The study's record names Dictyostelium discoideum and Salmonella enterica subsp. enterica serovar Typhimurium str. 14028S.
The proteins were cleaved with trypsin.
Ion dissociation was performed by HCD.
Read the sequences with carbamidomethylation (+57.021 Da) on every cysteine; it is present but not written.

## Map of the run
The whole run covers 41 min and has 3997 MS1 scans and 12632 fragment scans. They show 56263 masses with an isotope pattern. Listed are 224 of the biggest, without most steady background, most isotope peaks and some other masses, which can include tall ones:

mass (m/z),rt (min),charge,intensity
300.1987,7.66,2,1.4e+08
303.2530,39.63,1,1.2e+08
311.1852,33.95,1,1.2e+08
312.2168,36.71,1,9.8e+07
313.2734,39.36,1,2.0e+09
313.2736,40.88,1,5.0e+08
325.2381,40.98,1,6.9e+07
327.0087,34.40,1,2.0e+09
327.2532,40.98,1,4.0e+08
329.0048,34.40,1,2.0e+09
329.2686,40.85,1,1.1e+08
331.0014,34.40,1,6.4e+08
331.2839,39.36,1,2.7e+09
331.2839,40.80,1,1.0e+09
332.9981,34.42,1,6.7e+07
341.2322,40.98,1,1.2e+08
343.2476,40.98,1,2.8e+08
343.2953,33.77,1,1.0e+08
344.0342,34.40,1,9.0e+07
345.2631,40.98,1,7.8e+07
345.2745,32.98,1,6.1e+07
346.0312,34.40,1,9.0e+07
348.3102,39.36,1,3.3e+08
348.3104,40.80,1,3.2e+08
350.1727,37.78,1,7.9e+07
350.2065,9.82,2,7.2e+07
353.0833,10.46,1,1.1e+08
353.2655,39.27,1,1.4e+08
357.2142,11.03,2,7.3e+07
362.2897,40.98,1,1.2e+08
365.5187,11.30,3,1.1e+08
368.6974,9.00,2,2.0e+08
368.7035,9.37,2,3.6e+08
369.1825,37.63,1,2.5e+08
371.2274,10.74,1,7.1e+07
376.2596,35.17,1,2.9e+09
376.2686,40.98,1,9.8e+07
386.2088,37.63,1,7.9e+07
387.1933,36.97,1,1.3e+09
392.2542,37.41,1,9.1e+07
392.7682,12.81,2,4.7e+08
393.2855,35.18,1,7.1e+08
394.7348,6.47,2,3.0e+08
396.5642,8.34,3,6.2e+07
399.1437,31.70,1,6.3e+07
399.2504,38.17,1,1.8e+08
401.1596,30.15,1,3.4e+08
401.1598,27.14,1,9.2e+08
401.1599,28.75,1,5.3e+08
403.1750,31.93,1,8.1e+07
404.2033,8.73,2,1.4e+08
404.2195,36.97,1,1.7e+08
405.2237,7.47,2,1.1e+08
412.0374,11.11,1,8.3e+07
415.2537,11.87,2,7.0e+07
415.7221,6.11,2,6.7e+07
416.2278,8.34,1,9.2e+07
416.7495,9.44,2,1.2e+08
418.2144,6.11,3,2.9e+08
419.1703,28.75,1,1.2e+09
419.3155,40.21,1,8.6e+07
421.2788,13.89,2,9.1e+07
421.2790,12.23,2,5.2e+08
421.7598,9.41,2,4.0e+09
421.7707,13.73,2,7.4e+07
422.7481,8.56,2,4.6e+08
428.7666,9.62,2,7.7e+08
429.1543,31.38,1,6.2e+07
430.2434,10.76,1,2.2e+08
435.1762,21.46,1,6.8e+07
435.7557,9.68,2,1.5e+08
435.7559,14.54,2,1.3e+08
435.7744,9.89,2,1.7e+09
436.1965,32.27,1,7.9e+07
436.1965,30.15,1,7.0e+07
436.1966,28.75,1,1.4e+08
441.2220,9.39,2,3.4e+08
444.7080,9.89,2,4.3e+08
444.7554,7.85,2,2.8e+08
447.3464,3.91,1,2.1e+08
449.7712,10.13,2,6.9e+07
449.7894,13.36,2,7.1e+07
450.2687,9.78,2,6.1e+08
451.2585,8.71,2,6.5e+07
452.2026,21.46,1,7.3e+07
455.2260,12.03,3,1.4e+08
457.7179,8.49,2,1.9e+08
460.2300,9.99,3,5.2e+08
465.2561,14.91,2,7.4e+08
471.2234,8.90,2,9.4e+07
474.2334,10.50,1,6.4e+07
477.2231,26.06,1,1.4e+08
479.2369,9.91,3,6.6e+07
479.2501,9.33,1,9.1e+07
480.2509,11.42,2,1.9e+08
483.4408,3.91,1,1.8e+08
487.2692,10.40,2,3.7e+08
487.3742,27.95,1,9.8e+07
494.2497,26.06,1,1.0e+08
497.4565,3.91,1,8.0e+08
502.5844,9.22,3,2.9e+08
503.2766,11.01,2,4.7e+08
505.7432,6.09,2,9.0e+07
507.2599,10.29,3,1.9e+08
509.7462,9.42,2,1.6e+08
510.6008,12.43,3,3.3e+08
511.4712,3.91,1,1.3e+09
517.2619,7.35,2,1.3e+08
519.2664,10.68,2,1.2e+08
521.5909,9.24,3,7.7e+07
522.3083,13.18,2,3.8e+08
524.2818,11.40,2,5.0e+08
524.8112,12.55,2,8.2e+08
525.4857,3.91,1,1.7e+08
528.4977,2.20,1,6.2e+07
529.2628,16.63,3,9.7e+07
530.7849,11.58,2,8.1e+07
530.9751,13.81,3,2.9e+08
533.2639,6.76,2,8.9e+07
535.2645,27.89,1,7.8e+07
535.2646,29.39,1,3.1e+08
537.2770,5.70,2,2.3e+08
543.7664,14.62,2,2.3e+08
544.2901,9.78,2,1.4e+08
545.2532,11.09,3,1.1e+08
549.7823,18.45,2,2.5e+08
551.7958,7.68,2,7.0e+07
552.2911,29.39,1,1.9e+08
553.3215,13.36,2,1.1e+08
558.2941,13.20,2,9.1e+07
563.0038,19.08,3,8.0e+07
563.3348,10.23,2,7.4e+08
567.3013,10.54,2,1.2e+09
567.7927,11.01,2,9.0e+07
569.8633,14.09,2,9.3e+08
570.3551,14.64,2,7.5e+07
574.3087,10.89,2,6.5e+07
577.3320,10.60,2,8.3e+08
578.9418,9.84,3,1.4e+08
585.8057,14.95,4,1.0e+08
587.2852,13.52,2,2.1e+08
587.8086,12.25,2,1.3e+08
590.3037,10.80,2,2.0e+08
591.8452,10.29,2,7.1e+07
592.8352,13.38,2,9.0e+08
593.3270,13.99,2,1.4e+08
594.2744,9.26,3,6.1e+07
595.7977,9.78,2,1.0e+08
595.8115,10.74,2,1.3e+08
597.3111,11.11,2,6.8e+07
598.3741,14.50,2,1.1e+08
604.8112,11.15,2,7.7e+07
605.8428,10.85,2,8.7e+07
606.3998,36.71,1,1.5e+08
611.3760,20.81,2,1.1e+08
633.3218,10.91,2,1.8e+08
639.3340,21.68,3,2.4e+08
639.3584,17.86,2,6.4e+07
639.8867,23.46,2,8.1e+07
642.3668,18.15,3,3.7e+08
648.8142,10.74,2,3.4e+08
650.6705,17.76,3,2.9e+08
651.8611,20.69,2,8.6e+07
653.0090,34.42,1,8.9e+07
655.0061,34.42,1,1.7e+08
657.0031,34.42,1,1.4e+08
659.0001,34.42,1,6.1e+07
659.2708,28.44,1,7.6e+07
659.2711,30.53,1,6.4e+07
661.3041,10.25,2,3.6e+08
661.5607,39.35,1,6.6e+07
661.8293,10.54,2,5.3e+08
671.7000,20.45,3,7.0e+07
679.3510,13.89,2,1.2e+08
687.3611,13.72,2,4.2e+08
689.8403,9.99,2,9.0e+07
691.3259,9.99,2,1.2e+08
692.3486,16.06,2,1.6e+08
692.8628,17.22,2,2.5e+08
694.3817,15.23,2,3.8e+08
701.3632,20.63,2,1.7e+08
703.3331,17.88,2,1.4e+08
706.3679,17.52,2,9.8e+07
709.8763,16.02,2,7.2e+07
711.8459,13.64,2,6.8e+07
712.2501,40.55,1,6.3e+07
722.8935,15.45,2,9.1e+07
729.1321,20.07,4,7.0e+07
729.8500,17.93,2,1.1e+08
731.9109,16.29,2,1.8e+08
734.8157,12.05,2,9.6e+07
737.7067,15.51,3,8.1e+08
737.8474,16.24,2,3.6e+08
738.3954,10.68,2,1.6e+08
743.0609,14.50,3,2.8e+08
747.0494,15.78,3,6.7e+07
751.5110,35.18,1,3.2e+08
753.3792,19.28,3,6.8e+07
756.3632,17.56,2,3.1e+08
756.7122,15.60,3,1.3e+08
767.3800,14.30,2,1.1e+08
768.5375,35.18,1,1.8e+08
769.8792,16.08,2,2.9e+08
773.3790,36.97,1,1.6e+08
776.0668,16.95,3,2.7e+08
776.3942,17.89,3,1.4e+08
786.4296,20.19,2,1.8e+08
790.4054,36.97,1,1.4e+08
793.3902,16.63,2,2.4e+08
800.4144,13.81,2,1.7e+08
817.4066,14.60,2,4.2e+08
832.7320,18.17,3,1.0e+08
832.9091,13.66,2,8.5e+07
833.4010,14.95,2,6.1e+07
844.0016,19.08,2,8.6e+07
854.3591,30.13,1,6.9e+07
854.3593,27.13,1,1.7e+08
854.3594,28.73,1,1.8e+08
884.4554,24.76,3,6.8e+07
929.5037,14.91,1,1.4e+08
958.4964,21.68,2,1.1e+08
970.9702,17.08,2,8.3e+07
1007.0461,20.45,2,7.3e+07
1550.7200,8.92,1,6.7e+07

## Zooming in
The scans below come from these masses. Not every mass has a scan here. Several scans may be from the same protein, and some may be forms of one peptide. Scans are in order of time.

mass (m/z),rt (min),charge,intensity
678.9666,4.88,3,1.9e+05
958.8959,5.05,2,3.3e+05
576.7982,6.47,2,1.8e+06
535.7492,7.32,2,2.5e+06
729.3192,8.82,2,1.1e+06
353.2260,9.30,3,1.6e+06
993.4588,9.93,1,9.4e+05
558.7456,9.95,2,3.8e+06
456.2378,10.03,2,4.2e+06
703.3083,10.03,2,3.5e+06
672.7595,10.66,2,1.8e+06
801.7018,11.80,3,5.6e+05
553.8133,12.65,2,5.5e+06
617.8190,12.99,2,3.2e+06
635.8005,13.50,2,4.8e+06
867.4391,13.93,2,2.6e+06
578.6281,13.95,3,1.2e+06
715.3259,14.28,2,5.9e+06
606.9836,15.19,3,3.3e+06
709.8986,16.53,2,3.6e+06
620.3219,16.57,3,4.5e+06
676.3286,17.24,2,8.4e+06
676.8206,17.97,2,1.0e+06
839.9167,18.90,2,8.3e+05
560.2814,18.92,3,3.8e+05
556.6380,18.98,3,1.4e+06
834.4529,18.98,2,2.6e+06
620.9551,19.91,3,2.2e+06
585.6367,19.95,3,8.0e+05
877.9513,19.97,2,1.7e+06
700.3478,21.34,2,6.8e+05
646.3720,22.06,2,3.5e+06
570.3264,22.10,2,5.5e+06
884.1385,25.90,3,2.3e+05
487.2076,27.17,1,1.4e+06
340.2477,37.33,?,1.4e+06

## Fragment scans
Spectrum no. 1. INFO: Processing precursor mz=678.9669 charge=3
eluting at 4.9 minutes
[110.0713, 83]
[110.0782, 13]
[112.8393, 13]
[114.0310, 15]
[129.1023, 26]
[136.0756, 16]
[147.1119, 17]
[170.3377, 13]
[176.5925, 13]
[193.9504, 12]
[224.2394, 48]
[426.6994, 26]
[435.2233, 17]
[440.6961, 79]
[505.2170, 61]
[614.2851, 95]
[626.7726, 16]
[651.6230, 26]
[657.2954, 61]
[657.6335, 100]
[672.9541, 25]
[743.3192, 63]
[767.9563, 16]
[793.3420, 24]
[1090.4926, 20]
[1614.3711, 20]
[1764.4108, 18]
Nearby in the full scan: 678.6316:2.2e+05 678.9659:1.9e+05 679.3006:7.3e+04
Labelled peaks:
* 147.1119 = y1
* 614.2851 = b5
* 440.6961 = b7^2+
* 505.2170 = b8^2+
* 129.1023 = y1-H2O
* 1090.4926 = y10-CH4SO
* 657.2954 = parent-CH4SO^3+
* 672.9541 = parent-NH3^3+
* 110.0713 = H immonium
* 657.6335 = parent-CH4SO^3+ isotope
Best hit: RLDNDEHEENTM[Oxidation]VNSSK selected as M+1
Posterior probability: 90%
Also possible: none
Source protein: Protein SEY1 homolog (DDB_0206311, Q54W90)

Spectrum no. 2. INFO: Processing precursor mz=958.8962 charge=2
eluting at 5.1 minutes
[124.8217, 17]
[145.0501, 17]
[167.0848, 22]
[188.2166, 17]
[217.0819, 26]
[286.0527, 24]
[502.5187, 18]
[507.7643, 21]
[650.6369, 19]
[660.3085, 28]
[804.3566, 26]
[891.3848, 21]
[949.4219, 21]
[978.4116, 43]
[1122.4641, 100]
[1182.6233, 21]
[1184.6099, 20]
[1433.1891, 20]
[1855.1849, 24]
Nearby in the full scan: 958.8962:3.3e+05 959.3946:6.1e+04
Labelled peaks:
* 660.3085 = y6
* 804.3566 = y8
* 891.3848 = y9
* 978.4116 = y10
* 1122.4641 = y12
* 217.0819 = internal TD
Best hit: EFTDSNTGSSSGSGNNNNK
Posterior probability: 90%
Also possible: none
Source protein: Protein SEY1 homolog (DDB_0206311, Q54W90)

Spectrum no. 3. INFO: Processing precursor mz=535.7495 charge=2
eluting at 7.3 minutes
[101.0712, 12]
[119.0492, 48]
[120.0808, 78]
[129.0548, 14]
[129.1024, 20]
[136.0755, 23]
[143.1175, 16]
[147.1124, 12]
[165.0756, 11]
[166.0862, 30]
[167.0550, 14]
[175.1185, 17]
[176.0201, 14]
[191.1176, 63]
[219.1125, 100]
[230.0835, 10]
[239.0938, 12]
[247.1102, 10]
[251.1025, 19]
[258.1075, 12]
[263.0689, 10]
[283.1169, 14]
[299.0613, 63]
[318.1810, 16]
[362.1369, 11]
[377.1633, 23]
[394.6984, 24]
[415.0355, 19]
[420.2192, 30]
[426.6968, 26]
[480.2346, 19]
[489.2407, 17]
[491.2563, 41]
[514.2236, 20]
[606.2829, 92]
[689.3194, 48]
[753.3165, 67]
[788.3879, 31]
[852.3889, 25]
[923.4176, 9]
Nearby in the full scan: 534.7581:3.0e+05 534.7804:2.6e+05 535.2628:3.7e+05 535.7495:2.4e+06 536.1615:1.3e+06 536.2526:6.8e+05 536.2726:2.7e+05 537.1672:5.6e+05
Labelled peaks:
* 175.1185 = y1
* 420.2192 = y4
* 491.2563 = y5
* 606.2829 = y6
* 753.3165 = y7
* 377.1633 = y7^2+
* 852.3889 = y8
* 426.6968 = y8^2+
* 923.4176 = y9
* 219.1125 = b2
* 318.1810 = b3
* 689.3194 = y7-CH4SO
* 788.3879 = y8-CH4SO
* 394.6984 = y8-CH4SO^2+
* 191.1176 = a2
* 247.1102 = internal VM[Oxidation]
* 263.0689 = internal M[Oxidation]D
* 362.1369 = internal VM[Oxidation]D
* 120.0808 = F immonium
Best hit: FAVM[Oxidation]DASTGR
Posterior probability: 99%
Also possible: none
Source protein: Protein SEY1 homolog (DDB_0206311, Q54W90)

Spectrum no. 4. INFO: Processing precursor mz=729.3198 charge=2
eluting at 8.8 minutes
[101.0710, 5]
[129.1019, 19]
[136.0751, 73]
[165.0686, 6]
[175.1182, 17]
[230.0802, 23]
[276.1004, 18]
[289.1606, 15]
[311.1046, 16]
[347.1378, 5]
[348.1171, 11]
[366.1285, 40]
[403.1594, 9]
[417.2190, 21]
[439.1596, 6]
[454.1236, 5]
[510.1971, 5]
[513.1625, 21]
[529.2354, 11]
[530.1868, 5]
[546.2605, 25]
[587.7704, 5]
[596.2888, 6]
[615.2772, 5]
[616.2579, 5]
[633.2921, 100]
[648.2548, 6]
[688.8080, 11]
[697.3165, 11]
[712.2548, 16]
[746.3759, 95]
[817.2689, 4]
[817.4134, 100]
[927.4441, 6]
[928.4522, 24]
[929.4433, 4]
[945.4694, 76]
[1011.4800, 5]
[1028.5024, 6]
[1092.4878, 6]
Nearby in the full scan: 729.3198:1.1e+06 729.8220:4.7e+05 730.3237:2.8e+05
Labelled peaks:
* 175.1182 = y1
* 289.1606 = y2
* 417.2190 = y3
* 546.2605 = y4
* 633.2921 = y5
* 746.3759 = y6
* 817.4134 = y7
* 945.4694 = y8
* 366.1285 = b3
* 513.1625 = b4
* 712.2548 = b6
* 529.2354 = y4-NH3
* 615.2772 = y5-H2O
* 928.4522 = y8-NH3
* 1028.5024 = y9-CH4SO
* 348.1171 = b3-H2O
* 648.2548 = b6-CH4SO
* 697.3165 = parent-CH4SO^2+
* 276.1004 = internal M[Oxidation]Q
* 311.1046 = internal YM[Oxidation]
* 347.1378 = internal M[Oxidation]QA
* 439.1596 = internal YM[Oxidation]Q
* 510.1971 = internal YM[Oxidation]QA
* 101.0710 = Q immonium
* 136.0751 = Y immonium
Best hit: SDYM[Oxidation]QALSEQNR
Posterior probability: 99%
Also possible: none
Source protein: Protein SEY1 homolog (DDB_0206311, Q54W90)

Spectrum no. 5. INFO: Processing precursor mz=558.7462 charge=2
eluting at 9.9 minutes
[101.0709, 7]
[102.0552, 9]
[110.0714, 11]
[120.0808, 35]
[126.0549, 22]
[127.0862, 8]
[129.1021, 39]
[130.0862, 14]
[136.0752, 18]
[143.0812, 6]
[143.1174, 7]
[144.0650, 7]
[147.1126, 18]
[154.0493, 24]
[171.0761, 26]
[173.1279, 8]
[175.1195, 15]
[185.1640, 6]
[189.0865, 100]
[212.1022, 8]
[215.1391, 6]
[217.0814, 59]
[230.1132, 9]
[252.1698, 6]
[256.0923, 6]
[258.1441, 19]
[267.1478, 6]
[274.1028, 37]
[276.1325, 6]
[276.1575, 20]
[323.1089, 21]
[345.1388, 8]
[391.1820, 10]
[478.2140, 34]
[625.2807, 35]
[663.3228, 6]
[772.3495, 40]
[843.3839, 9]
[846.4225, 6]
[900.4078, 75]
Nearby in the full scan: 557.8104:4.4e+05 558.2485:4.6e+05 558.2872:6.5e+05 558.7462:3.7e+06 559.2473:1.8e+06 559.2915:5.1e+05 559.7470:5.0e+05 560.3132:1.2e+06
Labelled peaks:
* 147.1126 = y1
* 276.1575 = y2
* 391.1820 = y3
* 478.2140 = y4
* 625.2807 = y5
* 772.3495 = y6
* 843.3839 = y7
* 900.4078 = y8
* 217.0814 = b2
* 274.1028 = b3
* 345.1388 = b4
* 129.1021 = y1-H2O
* 130.0862 = y1-NH3
* 258.1441 = y2-H2O
* 256.0923 = b3-H2O
* 189.0865 = a2
* 276.1325 = internal GAF
* 102.0552 = E immonium
* 120.0808 = F immonium
Best hit: SEGAFFSDEK
Posterior probability: 99%
Also possible: none
Source protein: Large ribosomal subunit protein eL6 (rpl6, Q54D63)

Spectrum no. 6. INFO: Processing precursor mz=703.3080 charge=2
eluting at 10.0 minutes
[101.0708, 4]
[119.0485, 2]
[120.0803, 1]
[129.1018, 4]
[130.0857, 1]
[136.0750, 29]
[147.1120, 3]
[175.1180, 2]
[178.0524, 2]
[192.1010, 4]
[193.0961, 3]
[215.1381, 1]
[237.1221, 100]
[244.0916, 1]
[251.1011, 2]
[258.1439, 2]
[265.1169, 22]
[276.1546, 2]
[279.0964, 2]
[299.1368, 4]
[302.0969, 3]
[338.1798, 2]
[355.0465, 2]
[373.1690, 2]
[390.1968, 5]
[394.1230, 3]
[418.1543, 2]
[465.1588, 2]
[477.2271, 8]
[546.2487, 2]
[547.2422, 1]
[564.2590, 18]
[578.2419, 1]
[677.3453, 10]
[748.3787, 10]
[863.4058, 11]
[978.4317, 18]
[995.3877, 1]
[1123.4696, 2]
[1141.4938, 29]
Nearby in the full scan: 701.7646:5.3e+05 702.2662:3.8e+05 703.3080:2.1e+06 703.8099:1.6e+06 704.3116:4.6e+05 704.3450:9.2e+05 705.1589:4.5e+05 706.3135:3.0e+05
Labelled peaks:
* 147.1120 = y1
* 276.1546 = y2
* 390.1968 = y3
* 477.2271 = y4
* 564.2590 = y5
* 677.3453 = y6
* 748.3787 = y7
* 863.4058 = y8
* 978.4317 = y9
* 1141.4938 = y10
* 265.1169 = b2
* 129.1018 = y1-H2O
* 130.0857 = y1-NH3
* 258.1439 = y2-H2O
* 373.1690 = y3-NH3
* 546.2487 = y5-H2O
* 237.1221 = a2
* 244.0916 = internal NE
* 251.1011 = internal YD-CO
* 279.0964 = internal YD
* 302.0969 = internal DDA
* 394.1230 = internal YDD
* 418.1543 = internal SSNE
* 465.1588 = internal YDDA
* 136.0750 = Y immonium
Best hit: TYYDDALSSNEK
Posterior probability: 99%
Also possible: none
Source protein: Protein SEY1 homolog (DDB_0206311, Q54W90)

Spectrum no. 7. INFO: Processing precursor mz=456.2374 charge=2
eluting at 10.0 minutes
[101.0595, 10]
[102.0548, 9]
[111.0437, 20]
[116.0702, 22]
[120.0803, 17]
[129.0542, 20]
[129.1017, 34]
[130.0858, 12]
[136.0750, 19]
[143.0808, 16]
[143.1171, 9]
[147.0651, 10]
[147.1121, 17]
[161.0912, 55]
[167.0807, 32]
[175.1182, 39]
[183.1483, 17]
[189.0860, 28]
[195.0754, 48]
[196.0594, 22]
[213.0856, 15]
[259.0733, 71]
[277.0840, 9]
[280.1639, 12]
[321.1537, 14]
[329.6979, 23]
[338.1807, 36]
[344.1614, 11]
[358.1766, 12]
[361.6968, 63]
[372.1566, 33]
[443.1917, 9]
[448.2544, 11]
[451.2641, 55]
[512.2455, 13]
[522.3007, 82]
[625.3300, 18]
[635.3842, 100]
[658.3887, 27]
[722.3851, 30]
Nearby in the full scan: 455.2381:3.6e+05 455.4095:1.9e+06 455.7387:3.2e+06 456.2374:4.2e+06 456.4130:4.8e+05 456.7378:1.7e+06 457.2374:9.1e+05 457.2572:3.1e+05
Labelled peaks:
* 175.1182 = y1
* 338.1807 = y2
* 451.2641 = y3
* 522.3007 = y4
* 635.3842 = y5
* 277.0840 = b2
* 321.1537 = y2-NH3
* 213.0856 = b2-CH4SO
* 259.0733 = b2-H2O
* 372.1566 = b3-H2O
* 443.1917 = b4-H2O
* 102.0548 = a1
* 136.0750 = Y immonium
Best hit: EM[Oxidation]LALYR
Posterior probability: 99%
Also possible: none
Source protein: Protein SEY1 homolog (DDB_0206311, Q54W90)

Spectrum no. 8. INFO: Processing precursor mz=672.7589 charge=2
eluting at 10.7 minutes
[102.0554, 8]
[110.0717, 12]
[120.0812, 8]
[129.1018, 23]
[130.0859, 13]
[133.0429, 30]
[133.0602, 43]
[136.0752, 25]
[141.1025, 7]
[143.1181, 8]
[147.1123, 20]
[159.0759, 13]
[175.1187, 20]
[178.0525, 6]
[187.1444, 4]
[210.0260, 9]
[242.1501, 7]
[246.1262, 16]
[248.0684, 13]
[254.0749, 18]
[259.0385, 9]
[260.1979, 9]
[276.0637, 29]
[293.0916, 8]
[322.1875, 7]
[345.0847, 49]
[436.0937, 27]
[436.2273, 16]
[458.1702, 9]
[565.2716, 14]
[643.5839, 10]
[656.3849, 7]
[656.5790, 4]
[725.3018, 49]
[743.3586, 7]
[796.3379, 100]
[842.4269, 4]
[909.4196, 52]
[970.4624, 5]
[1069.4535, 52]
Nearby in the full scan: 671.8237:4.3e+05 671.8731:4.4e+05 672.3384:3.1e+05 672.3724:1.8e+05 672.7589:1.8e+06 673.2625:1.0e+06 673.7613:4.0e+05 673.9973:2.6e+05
Labelled peaks:
* 175.1187 = y1
* 322.1875 = y2
* 436.2273 = y3
* 565.2716 = y4
* 725.3018 = y5
* 796.3379 = y6
* 909.4196 = y7
* 1069.4535 = y8
* 276.0637 = b2
* 436.0937 = b3
* 248.0684 = a2
* 102.0554 = E immonium
* 120.0812 = F immonium
* 133.0429 = C(cam) immonium
Best hit: DCCLACENFR
Posterior probability: 99%
Also possible: none
Source protein: Protein SEY1 homolog (DDB_0206311, Q54W90)

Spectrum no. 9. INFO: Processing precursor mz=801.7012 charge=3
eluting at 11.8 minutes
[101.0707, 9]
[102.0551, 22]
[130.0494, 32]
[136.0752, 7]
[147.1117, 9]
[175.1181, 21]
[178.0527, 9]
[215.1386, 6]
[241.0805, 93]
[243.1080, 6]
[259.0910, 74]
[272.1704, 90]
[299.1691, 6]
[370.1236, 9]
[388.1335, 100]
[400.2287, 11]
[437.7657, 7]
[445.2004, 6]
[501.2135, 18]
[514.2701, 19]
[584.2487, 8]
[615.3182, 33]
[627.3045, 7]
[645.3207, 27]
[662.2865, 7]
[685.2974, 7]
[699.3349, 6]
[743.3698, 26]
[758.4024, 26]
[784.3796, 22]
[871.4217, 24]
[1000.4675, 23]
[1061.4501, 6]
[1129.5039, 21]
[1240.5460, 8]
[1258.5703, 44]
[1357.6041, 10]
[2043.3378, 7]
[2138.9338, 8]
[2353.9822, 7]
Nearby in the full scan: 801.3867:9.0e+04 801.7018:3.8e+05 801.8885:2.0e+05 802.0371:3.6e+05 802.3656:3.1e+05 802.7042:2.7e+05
Labelled peaks:
* 175.1181 = y1
* 272.1704 = y2
* 400.2287 = y3
* 514.2701 = y4
* 615.3182 = y5
* 743.3698 = y6
* 1000.4675 = y8
* 1258.5703 = y10
* 130.0494 = b1
* 259.0910 = b2
* 388.1335 = b3
* 501.2135 = b4
* 1240.5460 = y10-H2O
* 241.0805 = b2-H2O
* 370.1236 = b3-H2O
* 584.2487 = b5-H2O
* 685.2974 = b6-H2O
* 102.0551 = a1
* 215.1386 = internal IT
* 243.1080 = internal NQ
* 445.2004 = internal TTNQ
* 101.0707 = Q immonium
Best hit: [Acetyl]-SEEITTNQTVEEEQQTNQPR
Posterior probability: 99%
Also possible: none
Source protein: Protein SEY1 homolog (DDB_0206311, Q54W90)

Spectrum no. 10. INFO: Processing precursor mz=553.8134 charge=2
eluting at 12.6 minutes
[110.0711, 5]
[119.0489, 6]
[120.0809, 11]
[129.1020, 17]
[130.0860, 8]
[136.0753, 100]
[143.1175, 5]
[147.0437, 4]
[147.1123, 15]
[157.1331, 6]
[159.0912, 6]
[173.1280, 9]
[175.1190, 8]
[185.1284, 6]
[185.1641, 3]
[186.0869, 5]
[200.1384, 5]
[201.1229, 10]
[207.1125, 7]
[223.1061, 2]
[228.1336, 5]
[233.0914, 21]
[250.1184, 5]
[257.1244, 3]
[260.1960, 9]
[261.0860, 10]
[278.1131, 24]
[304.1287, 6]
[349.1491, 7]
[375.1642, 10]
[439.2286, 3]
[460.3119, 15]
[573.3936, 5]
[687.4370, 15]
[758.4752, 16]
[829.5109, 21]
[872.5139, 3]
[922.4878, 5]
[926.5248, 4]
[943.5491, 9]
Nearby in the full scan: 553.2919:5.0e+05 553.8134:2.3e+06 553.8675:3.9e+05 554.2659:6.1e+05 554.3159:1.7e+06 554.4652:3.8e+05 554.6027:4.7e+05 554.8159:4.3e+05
Labelled peaks:
* 147.1123 = y1
* 260.1960 = y2
* 460.3119 = y4
* 573.3936 = y5
* 687.4370 = y6
* 758.4752 = y7
* 829.5109 = y8
* 943.5491 = y9
* 278.1131 = b2
* 349.1491 = b3
* 129.1020 = y1-H2O
* 130.0860 = y1-NH3
* 926.5248 = y9-NH3
* 261.0860 = b2-NH3
* 250.1184 = a2
* 173.1280 = internal IS-CO
* 186.0869 = internal NA
* 200.1384 = internal NI-CO
* 201.1229 = internal IS
* 228.1336 = internal NI
* 257.1244 = internal NAA
* 136.0753 = Y immonium
Best hit: YNAANISLLK
Posterior probability: 99%
Also possible: none
Source protein: Protein SEY1 homolog (DDB_0206311, Q54W90)

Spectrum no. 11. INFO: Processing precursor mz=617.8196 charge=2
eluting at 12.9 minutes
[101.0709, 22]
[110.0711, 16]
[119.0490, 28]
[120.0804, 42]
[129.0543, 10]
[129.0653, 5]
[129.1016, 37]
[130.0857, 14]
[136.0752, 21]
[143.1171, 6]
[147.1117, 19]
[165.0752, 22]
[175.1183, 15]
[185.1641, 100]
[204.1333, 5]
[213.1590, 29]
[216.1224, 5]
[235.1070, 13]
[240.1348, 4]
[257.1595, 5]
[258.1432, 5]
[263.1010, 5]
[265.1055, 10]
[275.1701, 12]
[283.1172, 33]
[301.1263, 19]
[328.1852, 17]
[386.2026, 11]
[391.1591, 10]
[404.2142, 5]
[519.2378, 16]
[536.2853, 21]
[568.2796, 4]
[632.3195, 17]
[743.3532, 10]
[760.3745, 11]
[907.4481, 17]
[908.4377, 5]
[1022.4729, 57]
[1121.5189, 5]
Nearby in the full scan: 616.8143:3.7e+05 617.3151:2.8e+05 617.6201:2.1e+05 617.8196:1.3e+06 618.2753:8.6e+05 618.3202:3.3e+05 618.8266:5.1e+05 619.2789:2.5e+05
Labelled peaks:
* 147.1117 = y1
* 275.1701 = y2
* 404.2142 = y3
* 519.2378 = y4
* 632.3195 = y5
* 760.3745 = y6
* 907.4481 = y7
* 1022.4729 = y8
* 213.1590 = b2
* 328.1852 = b3
* 129.1016 = y1-H2O
* 130.0857 = y1-NH3
* 257.1595 = y2-H2O
* 258.1432 = y2-NH3
* 386.2026 = y3-H2O
* 743.3532 = y6-NH3
* 185.1641 = a2
* 235.1070 = internal DF-CO
* 263.1010 = internal DF
* 391.1591 = internal DFQ
* 101.0709 = Q immonium
* 120.0804 = F immonium
Best hit: LVDFQLDEQK
Posterior probability: 99%
Also possible: none
Source protein: Protein SEY1 homolog (DDB_0206311, Q54W90)

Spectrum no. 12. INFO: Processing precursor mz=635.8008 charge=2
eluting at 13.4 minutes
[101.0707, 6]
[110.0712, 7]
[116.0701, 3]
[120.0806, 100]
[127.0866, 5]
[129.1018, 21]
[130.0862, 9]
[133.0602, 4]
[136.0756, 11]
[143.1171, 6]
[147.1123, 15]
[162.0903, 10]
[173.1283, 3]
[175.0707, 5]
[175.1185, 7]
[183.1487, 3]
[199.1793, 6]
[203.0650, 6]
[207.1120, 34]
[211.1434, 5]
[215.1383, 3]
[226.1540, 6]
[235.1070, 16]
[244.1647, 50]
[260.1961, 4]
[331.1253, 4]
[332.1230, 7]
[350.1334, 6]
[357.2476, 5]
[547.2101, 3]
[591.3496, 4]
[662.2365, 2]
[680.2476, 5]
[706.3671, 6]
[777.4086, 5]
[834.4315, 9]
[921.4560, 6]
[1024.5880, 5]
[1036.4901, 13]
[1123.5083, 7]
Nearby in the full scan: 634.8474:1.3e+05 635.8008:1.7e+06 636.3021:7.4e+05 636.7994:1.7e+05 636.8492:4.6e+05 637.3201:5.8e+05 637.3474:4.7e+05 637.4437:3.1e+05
Labelled peaks:
* 147.1123 = y1
* 244.1647 = y2
* 357.2476 = y3
* 591.3496 = y5
* 706.3671 = y6
* 777.4086 = y7
* 834.4315 = y8
* 921.4560 = y9
* 1036.4901 = y10
* 235.1070 = b2
* 350.1334 = b3
* 680.2476 = b7
* 129.1018 = y1-H2O
* 130.0862 = y1-NH3
* 226.1540 = y2-H2O
* 332.1230 = b3-H2O
* 547.2101 = b6-H2O
* 662.2365 = b7-H2O
* 207.1120 = a2
* 175.0707 = internal SD-CO
* 183.1487 = internal IP-CO
* 203.0650 = internal SD
* 211.1434 = internal IP
* 331.1253 = internal DSGA
* 120.0806 = F immonium
Best hit: FSDSGADSFIPK
Posterior probability: 99%
Also possible: none
Source protein: Protein SEY1 homolog (DDB_0206311, Q54W90)

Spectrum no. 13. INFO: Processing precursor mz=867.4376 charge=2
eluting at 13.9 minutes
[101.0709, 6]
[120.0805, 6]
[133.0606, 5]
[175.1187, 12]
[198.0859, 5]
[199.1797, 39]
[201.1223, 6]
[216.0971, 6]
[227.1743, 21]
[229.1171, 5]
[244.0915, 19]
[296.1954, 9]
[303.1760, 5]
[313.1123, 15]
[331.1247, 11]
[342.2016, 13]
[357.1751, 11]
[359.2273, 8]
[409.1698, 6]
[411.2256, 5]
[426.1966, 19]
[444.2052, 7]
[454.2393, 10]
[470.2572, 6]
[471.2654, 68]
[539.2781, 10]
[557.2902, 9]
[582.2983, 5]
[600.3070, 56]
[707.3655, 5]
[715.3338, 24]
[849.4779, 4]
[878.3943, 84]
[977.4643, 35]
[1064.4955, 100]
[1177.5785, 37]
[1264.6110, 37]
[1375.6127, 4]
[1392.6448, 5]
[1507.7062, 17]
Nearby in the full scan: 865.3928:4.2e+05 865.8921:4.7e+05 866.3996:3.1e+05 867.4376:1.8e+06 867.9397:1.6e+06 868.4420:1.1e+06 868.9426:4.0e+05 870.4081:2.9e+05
Labelled peaks:
* 175.1187 = y1
* 303.1760 = y2
* 471.2654 = y4
* 600.3070 = y5
* 715.3338 = y6
* 878.3943 = y7
* 977.4643 = y8
* 1064.4955 = y9
* 1177.5785 = y10
* 1264.6110 = y11
* 1507.7062 = y13
* 227.1743 = b2
* 342.2016 = b3
* 470.2572 = b4
* 557.2902 = b5
* 454.2393 = y4-NH3
* 582.2983 = y5-H2O
* 539.2781 = b5-H2O
* 199.1797 = a2
* 198.0859 = internal QS-H2O
* 201.1223 = internal SL
* 216.0971 = internal QS
* 229.1171 = internal LD
* 244.0915 = internal DQ
* 313.1123 = internal DQS-H2O
* 331.1247 = internal DQS
* 357.1751 = internal LDQ
* 426.1966 = internal EPAQ
* 444.2052 = internal LDQS
* 101.0709 = Q immonium
Best hit: ILDQSLSVYDEPAQR
Posterior probability: 99%
Also possible: none
Source protein: Protein SEY1 homolog (DDB_0206311, Q54W90)

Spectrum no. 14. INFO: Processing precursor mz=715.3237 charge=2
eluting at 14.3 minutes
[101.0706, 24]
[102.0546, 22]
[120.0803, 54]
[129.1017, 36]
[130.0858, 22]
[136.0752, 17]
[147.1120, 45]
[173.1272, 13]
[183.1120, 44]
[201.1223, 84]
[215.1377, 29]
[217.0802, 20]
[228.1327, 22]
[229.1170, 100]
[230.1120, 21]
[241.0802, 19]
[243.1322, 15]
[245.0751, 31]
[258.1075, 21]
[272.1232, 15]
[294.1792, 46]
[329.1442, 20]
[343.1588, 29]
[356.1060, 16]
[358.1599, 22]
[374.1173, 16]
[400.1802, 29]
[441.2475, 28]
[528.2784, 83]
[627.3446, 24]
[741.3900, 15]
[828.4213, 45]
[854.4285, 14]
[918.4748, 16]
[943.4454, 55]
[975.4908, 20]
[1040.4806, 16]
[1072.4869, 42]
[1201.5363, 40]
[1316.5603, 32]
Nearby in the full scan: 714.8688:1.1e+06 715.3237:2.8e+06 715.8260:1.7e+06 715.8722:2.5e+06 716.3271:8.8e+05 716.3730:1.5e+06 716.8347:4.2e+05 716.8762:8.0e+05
Labelled peaks:
* 147.1120 = y1
* 294.1792 = y2
* 441.2475 = y3
* 528.2784 = y4
* 627.3446 = y5
* 741.3900 = y6
* 828.4213 = y7
* 943.4454 = y8
* 1072.4869 = y9
* 1201.5363 = y10
* 1316.5603 = y11
* 229.1170 = b2
* 358.1599 = b3
* 129.1017 = y1-H2O
* 130.0858 = y1-NH3
* 201.1223 = a2
* 217.0802 = internal DE-CO
* 245.0751 = internal DE
* 356.1060 = internal DEE-H2O
* 374.1173 = internal DEE
* 102.0546 = E immonium
* 120.0803 = F immonium
Best hit: LDEEDSNVSFFK
Posterior probability: 90%
Also possible: none
Source protein: Protein SEY1 homolog (DDB_0206311, Q54W90)

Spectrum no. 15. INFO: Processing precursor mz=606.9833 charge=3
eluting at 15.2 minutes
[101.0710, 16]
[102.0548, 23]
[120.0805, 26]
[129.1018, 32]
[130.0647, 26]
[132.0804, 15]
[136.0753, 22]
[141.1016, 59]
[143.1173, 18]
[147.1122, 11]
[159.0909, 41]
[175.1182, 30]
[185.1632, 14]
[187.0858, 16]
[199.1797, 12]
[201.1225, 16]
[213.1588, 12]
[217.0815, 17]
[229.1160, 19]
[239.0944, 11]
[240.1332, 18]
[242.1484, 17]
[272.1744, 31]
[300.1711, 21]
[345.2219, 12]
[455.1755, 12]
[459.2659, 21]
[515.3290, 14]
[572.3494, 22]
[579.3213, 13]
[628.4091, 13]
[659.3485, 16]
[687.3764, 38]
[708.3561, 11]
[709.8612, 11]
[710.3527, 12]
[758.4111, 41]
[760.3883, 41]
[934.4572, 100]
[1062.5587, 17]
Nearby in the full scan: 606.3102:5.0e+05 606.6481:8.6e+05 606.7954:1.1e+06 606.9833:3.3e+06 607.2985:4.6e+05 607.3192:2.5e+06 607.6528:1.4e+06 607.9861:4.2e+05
Labelled peaks:
* 175.1182 = y1
* 579.3213 = y5
* 708.3561 = y6
* 934.4572 = y8
* 1062.5587 = y9
* 709.8612 = y12^2+
* 760.3883 = y13^2+
* 300.1711 = b2
* 272.1744 = a2
* 101.0710 = Q immonium
* 102.0548 = E immonium
* 120.0805 = F immonium
* 159.0909 = W immonium
Best hit: LWTDLQKPEEFVGTR
Posterior probability: 99%
Also possible: none
Source protein: Protein SEY1 homolog (DDB_0206311, Q54W90)

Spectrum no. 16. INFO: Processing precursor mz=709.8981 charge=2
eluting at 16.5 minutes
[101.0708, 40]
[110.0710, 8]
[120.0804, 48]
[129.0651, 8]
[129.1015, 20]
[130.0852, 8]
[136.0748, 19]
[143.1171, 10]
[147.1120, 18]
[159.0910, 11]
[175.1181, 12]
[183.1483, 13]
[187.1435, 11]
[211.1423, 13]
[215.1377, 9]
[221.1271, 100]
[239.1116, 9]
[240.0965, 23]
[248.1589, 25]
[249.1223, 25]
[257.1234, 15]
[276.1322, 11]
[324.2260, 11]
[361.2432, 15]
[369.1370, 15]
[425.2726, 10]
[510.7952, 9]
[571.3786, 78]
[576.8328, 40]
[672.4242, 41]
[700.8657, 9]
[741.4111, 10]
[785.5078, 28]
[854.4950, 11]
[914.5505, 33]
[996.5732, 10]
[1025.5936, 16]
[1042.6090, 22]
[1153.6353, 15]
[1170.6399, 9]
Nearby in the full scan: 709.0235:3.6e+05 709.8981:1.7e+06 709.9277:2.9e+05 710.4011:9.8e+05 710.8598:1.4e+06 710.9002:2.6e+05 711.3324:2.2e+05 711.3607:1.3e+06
Labelled peaks:
* 147.1120 = y1
* 248.1589 = y2
* 361.2432 = y3
* 571.3786 = y5
* 672.4242 = y6
* 785.5078 = y7
* 914.5505 = y8
* 1042.6090 = y9
* 249.1223 = b2
* 129.1015 = y1-H2O
* 130.0852 = y1-NH3
* 576.8328 = y10-H2O^2+
* 221.1271 = a2
* 183.1483 = internal PL-CO
* 187.1435 = internal LT-CO
* 211.1423 = internal PL
* 215.1377 = internal LT
* 257.1234 = internal QQ
* 276.1322 = internal FQ
* 324.2260 = internal PLL
* 425.2726 = internal LTPL
* 101.0708 = Q immonium
* 120.0804 = F immonium
Best hit: TFQQELTPLLTK
Posterior probability: 99%
Also possible: none
Source protein: Protein SEY1 homolog (DDB_0206311, Q54W90)

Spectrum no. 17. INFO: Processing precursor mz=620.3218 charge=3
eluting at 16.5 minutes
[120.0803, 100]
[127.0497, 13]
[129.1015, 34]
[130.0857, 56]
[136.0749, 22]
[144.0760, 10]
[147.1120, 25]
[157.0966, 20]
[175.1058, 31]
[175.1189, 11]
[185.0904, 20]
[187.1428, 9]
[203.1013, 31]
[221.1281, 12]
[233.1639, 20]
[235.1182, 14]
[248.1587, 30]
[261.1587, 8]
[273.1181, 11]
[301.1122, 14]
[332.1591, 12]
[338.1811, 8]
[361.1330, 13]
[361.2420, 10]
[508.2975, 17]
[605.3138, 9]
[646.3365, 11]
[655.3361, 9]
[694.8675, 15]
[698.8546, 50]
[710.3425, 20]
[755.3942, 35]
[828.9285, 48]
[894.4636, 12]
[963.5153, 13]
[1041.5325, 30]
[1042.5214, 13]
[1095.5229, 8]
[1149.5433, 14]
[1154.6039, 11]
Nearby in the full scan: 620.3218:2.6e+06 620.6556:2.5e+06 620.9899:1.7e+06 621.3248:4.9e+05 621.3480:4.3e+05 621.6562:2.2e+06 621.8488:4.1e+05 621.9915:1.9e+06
Labelled peaks:
* 147.1120 = y1
* 248.1587 = y2
* 361.2420 = y3
* 894.4636 = y7
* 655.3361 = y11^2+
* 698.8546 = y12^2+
* 755.3942 = y13^2+
* 828.9285 = y14^2+
* 203.1013 = b2
* 129.1015 = y1-H2O
* 130.0857 = y1-NH3
* 646.3365 = y11-H2O^2+
* 185.0904 = b2-H2O
* 332.1591 = b3-H2O
* 175.1058 = a2
* 233.1639 = internal FL-CO
* 261.1587 = internal FL
* 120.0803 = F immonium
Best hit: TTFLSTLSNRDDFLTK
Posterior probability: 99%
Also possible: none
Source protein: Protein SEY1 homolog (DDB_0206311, Q54W90)

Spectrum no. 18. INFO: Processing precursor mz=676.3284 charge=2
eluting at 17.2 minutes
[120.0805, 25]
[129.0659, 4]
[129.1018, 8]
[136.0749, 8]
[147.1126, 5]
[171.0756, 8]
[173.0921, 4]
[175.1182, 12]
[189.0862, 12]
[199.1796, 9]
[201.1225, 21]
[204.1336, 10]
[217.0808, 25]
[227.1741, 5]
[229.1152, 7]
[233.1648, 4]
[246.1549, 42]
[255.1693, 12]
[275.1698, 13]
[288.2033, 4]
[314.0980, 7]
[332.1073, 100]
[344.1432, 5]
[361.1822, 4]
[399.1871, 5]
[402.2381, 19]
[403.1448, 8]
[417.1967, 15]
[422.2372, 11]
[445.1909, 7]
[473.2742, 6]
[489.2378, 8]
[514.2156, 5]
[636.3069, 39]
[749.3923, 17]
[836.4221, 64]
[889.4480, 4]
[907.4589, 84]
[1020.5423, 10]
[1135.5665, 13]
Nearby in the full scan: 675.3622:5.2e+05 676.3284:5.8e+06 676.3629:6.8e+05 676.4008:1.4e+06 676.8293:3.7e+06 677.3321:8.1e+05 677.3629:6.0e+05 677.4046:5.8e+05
Labelled peaks:
* 175.1182 = y1
* 246.1549 = y2
* 361.1822 = y3
* 489.2378 = y4
* 636.3069 = y5
* 749.3923 = y6
* 836.4221 = y7
* 907.4589 = y8
* 1020.5423 = y9
* 1135.5665 = y10
* 217.0808 = b2
* 332.1073 = b3
* 445.1909 = b4
* 889.4480 = y8-H2O
* 314.0980 = b3-H2O
* 189.0862 = a2
* 417.1967 = a4
* 201.1225 = internal SI
* 229.1152 = internal DI
* 344.1432 = internal DDI
* 120.0805 = F immonium
Best hit: TDDIASIFQDAR
Posterior probability: 99%
Also possible: none
Source protein: Protein SEY1 homolog (DDB_0206311, Q54W90)

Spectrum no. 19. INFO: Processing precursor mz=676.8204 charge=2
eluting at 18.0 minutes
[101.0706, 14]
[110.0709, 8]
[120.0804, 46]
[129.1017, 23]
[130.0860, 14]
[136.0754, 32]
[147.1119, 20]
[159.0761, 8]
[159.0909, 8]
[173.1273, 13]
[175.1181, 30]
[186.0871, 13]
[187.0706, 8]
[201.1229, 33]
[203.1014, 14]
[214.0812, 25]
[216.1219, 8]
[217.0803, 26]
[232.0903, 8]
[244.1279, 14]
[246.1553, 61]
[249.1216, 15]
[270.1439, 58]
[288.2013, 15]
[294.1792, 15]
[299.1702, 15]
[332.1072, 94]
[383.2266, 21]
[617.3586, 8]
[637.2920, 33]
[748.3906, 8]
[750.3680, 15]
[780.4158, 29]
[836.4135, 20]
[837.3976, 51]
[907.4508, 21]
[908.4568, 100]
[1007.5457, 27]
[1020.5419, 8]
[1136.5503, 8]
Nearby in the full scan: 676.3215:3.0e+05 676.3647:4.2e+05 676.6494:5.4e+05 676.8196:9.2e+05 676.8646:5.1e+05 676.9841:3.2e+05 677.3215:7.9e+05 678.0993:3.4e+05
Against scan 18, this peptide measures about 0.98 Da heavier. Shared peaks include scan 18's b2, b3, y1 and y2. Shifted by that mass: scan 18's y5 to 637.2920, y6 to 750.3680, y7 to 837.3976, y10 to 1136.5503.
Labelled peaks:
* 175.1181 = y1
* 246.1553 = y2
* 637.2920 = y5
* 750.3680 = y6
* 837.3976 = y7
* 1136.5503 = y10
* 217.0803 = b2
* 332.1072 = b3
* 159.0761 = internal AS
* 173.1273 = internal SI-CO
* 187.0706 = internal DA
* 201.1229 = internal SI
* 120.0804 = F immonium
Best hit: TDDIASIFQ[Deamidated]DAR
Posterior probability: 95%
Also possible: none
Source protein: Protein SEY1 homolog (DDB_0206311, Q54W90)

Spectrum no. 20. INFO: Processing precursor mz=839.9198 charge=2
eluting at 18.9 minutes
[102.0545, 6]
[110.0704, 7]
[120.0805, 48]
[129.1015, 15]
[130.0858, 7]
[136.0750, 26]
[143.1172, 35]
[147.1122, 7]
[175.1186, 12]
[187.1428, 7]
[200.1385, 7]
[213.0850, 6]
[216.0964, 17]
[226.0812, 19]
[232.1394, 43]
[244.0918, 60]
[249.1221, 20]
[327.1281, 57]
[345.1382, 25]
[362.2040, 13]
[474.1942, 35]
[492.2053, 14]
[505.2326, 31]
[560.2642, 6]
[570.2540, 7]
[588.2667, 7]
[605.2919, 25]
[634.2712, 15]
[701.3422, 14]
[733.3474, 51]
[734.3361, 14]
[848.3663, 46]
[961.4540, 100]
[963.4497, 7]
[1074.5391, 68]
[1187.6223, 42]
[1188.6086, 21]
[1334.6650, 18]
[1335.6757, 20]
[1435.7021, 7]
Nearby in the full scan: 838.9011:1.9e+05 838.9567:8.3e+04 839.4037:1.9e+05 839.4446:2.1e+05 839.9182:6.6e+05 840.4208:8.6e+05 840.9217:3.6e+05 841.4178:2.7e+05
Labelled peaks:
* 175.1186 = y1
* 232.1394 = y2
* 505.2326 = y5
* 634.2712 = y6
* 733.3474 = y7
* 848.3663 = y8
* 961.4540 = y9
* 1074.5391 = y10
* 1187.6223 = y11
* 244.0918 = b2
* 345.1382 = b3
* 492.2053 = b4
* 605.2919 = b5
* 226.0812 = b2-H2O
* 327.1281 = b3-H2O
* 474.1942 = b4-H2O
* 588.2667 = b5-NH3
* 701.3422 = b6-NH3
* 216.0964 = a2
* 249.1221 = internal TF
* 362.2040 = internal TFL
* 102.0545 = E immonium
* 120.0805 = F immonium
Best hit: NETFLILDVEGTDGR
Posterior probability: 99%
Also possible: none
Source protein: Protein SEY1 homolog (DDB_0206311, Q54W90)

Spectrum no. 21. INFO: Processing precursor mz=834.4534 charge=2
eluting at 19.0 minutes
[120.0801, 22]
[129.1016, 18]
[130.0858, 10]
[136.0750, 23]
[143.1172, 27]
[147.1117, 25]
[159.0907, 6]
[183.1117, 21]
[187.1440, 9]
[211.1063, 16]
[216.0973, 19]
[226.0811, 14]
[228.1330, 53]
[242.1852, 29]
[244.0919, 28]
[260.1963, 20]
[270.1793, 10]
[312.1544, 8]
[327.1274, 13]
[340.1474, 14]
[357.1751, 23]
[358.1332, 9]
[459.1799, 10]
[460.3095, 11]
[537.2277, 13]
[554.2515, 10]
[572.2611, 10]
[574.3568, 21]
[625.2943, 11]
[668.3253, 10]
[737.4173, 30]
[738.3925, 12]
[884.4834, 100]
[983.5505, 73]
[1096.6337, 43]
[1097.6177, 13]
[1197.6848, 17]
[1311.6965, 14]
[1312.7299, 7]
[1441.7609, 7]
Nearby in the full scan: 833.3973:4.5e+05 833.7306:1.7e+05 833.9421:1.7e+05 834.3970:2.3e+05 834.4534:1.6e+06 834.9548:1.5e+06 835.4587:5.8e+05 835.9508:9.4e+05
Labelled peaks:
* 147.1117 = y1
* 260.1963 = y2
* 460.3095 = y4
* 574.3568 = y5
* 737.4173 = y6
* 884.4834 = y7
* 983.5505 = y8
* 1096.6337 = y9
* 1197.6848 = y10
* 228.1330 = b2
* 357.1751 = b3
* 572.2611 = b5
* 129.1016 = y1-H2O
* 130.0858 = y1-NH3
* 242.1852 = y2-H2O
* 211.1063 = b2-NH3
* 340.1474 = b3-NH3
* 554.2515 = b5-H2O
* 668.3253 = b6-NH3
* 216.0973 = internal NT
* 226.0811 = internal NE-H2O
* 244.0919 = internal NE
* 358.1332 = internal NEN
* 459.1799 = internal NENT
* 120.0801 = F immonium
* 136.0750 = Y immonium
Best hit: LNENTLVFYNSLIK
Posterior probability: 99%
Also possible: none
Source protein: Protein SEY1 homolog (DDB_0206311, Q54W90)

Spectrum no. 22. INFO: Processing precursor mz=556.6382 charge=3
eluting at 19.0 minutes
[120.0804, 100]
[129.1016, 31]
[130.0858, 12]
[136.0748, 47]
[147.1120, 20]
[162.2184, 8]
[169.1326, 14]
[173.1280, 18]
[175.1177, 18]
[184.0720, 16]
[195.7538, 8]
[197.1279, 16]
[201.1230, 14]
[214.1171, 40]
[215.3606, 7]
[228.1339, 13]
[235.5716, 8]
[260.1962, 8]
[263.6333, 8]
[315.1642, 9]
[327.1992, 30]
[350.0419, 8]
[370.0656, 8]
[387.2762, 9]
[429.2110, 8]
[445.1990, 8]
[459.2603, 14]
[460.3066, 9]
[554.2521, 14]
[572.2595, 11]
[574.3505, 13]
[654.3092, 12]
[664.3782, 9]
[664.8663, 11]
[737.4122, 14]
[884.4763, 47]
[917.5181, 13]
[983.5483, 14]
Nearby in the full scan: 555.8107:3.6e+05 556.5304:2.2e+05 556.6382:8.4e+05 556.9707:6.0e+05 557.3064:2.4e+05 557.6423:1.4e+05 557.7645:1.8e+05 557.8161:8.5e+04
Same neutral mass as scan 21, in a different charge state and at about the same time. The peaks in common include scan 21's b5, y1, y2, y4, y5, y6, y7 and y8.
Labelled peaks:
* 147.1120 = y1
* 260.1962 = y2
* 460.3066 = y4
* 574.3505 = y5
* 737.4122 = y6
* 884.4763 = y7
* 983.5483 = y8
* 228.1339 = b2
* 572.2595 = b5
* 129.1016 = y1-H2O
* 130.0858 = y1-NH3
* 554.2521 = b5-H2O
* 173.1280 = internal SL-CO
* 201.1230 = internal SL
* 315.1642 = internal NSL
* 120.0804 = F immonium
* 136.0748 = Y immonium
Best hit: LNENTLVFYNSLIK
Posterior probability: 99%
Also possible: none
Source protein: Protein SEY1 homolog (DDB_0206311, Q54W90)

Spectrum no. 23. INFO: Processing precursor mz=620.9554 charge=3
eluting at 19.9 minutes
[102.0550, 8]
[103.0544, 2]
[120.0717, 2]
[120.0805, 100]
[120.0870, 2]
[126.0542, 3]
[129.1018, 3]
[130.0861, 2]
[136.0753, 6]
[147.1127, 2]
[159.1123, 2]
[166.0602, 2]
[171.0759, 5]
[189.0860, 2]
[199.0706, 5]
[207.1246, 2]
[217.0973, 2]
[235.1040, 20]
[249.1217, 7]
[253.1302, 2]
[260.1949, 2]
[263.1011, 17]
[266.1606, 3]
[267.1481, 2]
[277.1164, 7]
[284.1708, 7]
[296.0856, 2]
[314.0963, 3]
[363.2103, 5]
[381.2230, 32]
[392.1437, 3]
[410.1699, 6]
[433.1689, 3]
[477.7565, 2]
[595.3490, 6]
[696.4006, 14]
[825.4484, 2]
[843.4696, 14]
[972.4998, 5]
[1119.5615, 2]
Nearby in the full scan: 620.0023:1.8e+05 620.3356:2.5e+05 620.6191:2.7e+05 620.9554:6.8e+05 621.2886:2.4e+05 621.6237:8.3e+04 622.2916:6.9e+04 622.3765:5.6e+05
Labelled peaks:
* 147.1127 = y1
* 284.1708 = y2
* 381.2230 = y3
* 595.3490 = y5
* 696.4006 = y6
* 843.4696 = y7
* 972.4998 = y8
* 1119.5615 = y9
* 129.1018 = y1-H2O
* 130.0861 = y1-NH3
* 266.1606 = y2-H2O
* 267.1481 = y2-NH3
* 363.2103 = y3-H2O
* 825.4484 = y7-H2O
* 477.7565 = y8-H2O^2+
* 199.0706 = b2-H2O
* 314.0963 = b3-H2O
* 102.0550 = a1
* 189.0860 = a2
* 249.1217 = internal FT
* 263.1011 = internal DF
* 277.1164 = internal FE
* 392.1437 = internal DFE
* 410.1699 = internal DFF
* 120.0805 = F immonium
Best hit: ESDFFDFEFTTLPHK selected as M+1
Posterior probability: 99%
Also possible: none
Source protein: Protein SEY1 homolog (DDB_0206311, Q54W90)

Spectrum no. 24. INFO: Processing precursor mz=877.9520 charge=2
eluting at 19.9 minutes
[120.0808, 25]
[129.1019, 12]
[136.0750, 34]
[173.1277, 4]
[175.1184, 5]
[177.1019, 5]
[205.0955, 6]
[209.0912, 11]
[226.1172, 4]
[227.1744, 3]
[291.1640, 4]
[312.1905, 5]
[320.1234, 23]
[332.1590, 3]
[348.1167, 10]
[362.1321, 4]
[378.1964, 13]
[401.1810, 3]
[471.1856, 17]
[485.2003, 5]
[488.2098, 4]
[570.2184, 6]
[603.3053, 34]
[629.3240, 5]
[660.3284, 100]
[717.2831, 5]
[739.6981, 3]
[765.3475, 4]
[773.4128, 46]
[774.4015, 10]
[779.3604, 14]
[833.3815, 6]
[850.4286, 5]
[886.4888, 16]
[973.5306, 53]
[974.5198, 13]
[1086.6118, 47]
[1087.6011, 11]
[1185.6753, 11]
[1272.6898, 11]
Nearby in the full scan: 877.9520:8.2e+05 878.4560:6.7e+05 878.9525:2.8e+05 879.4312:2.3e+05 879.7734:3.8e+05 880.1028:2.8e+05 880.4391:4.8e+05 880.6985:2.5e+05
Labelled peaks:
* 291.1640 = y3
* 378.1964 = y4
* 603.3053 = y6
* 660.3284 = y7
* 773.4128 = y8
* 886.4888 = y9
* 973.5306 = y10
* 1086.6118 = y11
* 1185.6753 = y12
* 205.0955 = b2
* 320.1234 = b3
* 570.2184 = b5
* 129.1019 = y1-H2O
* 177.1019 = a2
* 226.1172 = internal PQ
* 227.1744 = internal IL
* 120.0808 = F immonium
* 136.0750 = Y immonium
Best hit: GFDYSVISILGPQSSGK
Posterior probability: 99%
Also possible: none
Source protein: Protein SEY1 homolog (DDB_0206311, Q54W90)

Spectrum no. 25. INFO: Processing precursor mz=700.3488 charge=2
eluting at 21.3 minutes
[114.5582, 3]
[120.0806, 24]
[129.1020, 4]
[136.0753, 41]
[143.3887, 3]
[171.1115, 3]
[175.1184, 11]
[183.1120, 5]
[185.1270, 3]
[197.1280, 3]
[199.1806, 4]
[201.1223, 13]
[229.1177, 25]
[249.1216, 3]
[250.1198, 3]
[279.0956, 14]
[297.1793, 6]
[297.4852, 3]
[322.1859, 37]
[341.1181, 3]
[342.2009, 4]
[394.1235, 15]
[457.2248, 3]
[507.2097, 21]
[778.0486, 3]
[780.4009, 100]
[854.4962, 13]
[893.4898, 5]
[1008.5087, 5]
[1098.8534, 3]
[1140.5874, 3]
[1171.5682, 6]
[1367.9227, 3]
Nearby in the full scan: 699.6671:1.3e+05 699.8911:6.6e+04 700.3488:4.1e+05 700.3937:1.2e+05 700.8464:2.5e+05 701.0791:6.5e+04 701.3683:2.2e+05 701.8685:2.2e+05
Labelled peaks:
* 175.1184 = y1
* 322.1859 = y2
* 780.4009 = y6
* 893.4898 = y7
* 1008.5087 = y8
* 1171.5682 = y9
* 229.1177 = b2
* 507.2097 = b4
* 201.1223 = a2
* 197.1280 = internal PV
* 279.0956 = internal DY
* 394.1235 = internal DYD
* 120.0806 = F immonium
* 136.0753 = Y immonium
Best hit: LDYDIPVFDFR
Posterior probability: 99%
Also possible: none
Source protein: Sphingosine-1-phosphate lyase (sglA, Q54RV9)

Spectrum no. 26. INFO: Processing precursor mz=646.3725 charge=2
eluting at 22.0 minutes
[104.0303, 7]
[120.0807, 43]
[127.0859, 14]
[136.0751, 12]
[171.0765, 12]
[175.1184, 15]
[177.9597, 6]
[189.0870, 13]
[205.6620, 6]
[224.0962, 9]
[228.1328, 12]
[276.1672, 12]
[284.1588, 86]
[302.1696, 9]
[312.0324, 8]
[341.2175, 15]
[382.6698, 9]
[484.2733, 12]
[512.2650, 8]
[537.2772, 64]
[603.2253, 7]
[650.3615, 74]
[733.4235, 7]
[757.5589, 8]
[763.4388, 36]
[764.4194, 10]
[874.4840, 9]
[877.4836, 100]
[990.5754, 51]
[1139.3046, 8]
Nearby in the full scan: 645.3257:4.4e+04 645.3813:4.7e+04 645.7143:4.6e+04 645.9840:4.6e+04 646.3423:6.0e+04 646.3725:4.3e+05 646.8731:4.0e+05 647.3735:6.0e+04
Labelled peaks:
* 175.1184 = y1
* 276.1672 = y2
* 537.2772 = y4
* 650.3615 = y5
* 763.4388 = y6
* 877.4836 = y7
* 990.5754 = y8
* 189.0870 = b2
* 302.1696 = b3
* 171.0765 = b2-H2O
* 284.1588 = b3-H2O
* 512.2650 = b5-NH3
* 228.1328 = internal LN
* 341.2175 = internal LLN
* 120.0807 = F immonium
Best hit: STLLNLLFNTR
Posterior probability: 99%
Also possible: none
Source protein: Protein SEY1 homolog (DDB_0206311, Q54W90)

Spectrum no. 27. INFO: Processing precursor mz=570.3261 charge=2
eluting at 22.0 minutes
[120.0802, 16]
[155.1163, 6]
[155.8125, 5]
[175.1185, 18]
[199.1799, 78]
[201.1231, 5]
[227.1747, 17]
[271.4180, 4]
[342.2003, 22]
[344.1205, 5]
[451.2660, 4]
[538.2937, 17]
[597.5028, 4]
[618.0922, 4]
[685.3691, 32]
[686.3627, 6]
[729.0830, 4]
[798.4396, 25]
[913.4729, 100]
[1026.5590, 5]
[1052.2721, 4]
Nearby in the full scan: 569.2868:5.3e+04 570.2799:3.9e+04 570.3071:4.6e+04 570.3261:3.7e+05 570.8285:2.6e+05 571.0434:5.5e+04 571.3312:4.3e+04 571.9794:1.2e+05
Labelled peaks:
* 175.1185 = y1
* 451.2660 = y3
* 538.2937 = y4
* 685.3691 = y5
* 798.4396 = y6
* 913.4729 = y7
* 1026.5590 = y8
* 227.1747 = b2
* 342.2003 = b3
* 199.1799 = a2
* 120.0802 = F immonium
Best hit: LIDLFSYLR
Posterior probability: 99%
Also possible: none
Source protein: Protein SEY1 homolog (DDB_0206311, Q54W90)

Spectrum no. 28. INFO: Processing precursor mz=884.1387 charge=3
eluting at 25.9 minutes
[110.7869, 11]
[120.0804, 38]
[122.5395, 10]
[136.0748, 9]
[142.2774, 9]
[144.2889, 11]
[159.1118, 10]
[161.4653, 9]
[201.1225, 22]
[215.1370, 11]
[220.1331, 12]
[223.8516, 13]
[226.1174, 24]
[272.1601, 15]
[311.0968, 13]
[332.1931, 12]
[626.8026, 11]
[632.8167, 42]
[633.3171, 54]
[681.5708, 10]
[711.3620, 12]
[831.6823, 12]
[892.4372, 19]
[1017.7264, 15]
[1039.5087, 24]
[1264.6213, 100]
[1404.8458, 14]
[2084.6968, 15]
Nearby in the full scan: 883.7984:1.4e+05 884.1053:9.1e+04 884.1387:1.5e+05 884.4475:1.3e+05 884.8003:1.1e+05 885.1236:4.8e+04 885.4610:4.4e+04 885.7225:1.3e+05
Labelled peaks:
* 159.1118 = y3^2+
* 892.4372 = y8
* 1039.5087 = y9
* 1264.6213 = y11
* 632.8167 = y11^2+
* 215.1370 = internal LT
* 226.1174 = internal PQ
* 120.0804 = F immonium
* 633.3171 = y11^2+ isotope
Best hit: DGSSVLLTAASVGIIPQFSTWSNGIK selected as M+2
Posterior probability: 60%
Also possible: none
Source protein: Protein SEY1 homolog (DDB_0206311, Q54W90), if the peptide is right

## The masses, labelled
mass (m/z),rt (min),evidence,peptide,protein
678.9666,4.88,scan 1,RLDNDEHEENTM[Oxidation]VNSSK selected as M+1,DDB_0206311
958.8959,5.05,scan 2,EFTDSNTGSSSGSGNNNNK,DDB_0206311
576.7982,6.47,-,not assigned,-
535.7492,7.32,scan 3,FAVM[Oxidation]DASTGR,DDB_0206311
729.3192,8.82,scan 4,SDYM[Oxidation]QALSEQNR,DDB_0206311
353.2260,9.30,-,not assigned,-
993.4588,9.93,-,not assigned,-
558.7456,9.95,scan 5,SEGAFFSDEK,rpl6
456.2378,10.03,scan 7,EM[Oxidation]LALYR,DDB_0206311
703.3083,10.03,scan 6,TYYDDALSSNEK,DDB_0206311
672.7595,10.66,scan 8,DCCLACENFR,DDB_0206311
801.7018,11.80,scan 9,[Acetyl]-SEEITTNQTVEEEQQTNQPR,DDB_0206311
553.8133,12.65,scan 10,YNAANISLLK,DDB_0206311
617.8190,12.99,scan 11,LVDFQLDEQK,DDB_0206311
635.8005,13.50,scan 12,FSDSGADSFIPK,DDB_0206311
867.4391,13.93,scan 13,ILDQSLSVYDEPAQR,DDB_0206311
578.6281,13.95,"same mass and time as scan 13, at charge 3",ILDQSLSVYDEPAQR,DDB_0206311
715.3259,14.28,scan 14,LDEEDSNVSFFK,DDB_0206311
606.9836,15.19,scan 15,LWTDLQKPEEFVGTR,DDB_0206311
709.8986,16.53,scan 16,TFQQELTPLLTK,DDB_0206311
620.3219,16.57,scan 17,TTFLSTLSNRDDFLTK,DDB_0206311
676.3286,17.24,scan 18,TDDIASIFQDAR,DDB_0206311
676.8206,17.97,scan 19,TDDIASIFQ[Deamidated]DAR,DDB_0206311
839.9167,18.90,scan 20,NETFLILDVEGTDGR,DDB_0206311
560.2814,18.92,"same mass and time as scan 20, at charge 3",NETFLILDVEGTDGR,DDB_0206311
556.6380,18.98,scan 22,LNENTLVFYNSLIK,DDB_0206311
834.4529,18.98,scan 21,LNENTLVFYNSLIK,DDB_0206311
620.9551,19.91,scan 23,ESDFFDFEFTTLPHK selected as M+1,DDB_0206311
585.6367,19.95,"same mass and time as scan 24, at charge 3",GFDYSVISILGPQSSGK,DDB_0206311
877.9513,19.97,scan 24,GFDYSVISILGPQSSGK,DDB_0206311
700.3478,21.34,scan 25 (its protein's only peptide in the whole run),LDYDIPVFDFR,sglA (rests on one peptide)
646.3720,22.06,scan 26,STLLNLLFNTR,DDB_0206311
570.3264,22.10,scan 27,LIDLFSYLR,DDB_0206311
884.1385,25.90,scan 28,DGSSVLLTAASVGIIPQFSTWSNGIK selected as M+2 (uncertain),"DDB_0206311, if the peptide is right"
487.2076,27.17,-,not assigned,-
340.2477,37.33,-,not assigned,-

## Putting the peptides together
- Scans 1, 2, 3, 4, 6, 7, 8, 9, 10, 11, 12, 13, 14, 15, 16, 17, 18, 19, 20, 21, 22, 23, 24, 26 and 27: 23 peptides of Protein SEY1 homolog (DDB_0206311, Q54W90). These scans cover residues 2-21, 122-175, 194-208, 244-253, 300-329, 347-358, 395-401, 440-454, 486-518, 603-614, 629-640, 646-655, 708-719, 725-762, 769-778 and 783-794 of its 894 residues. Scan 28 may belong here too.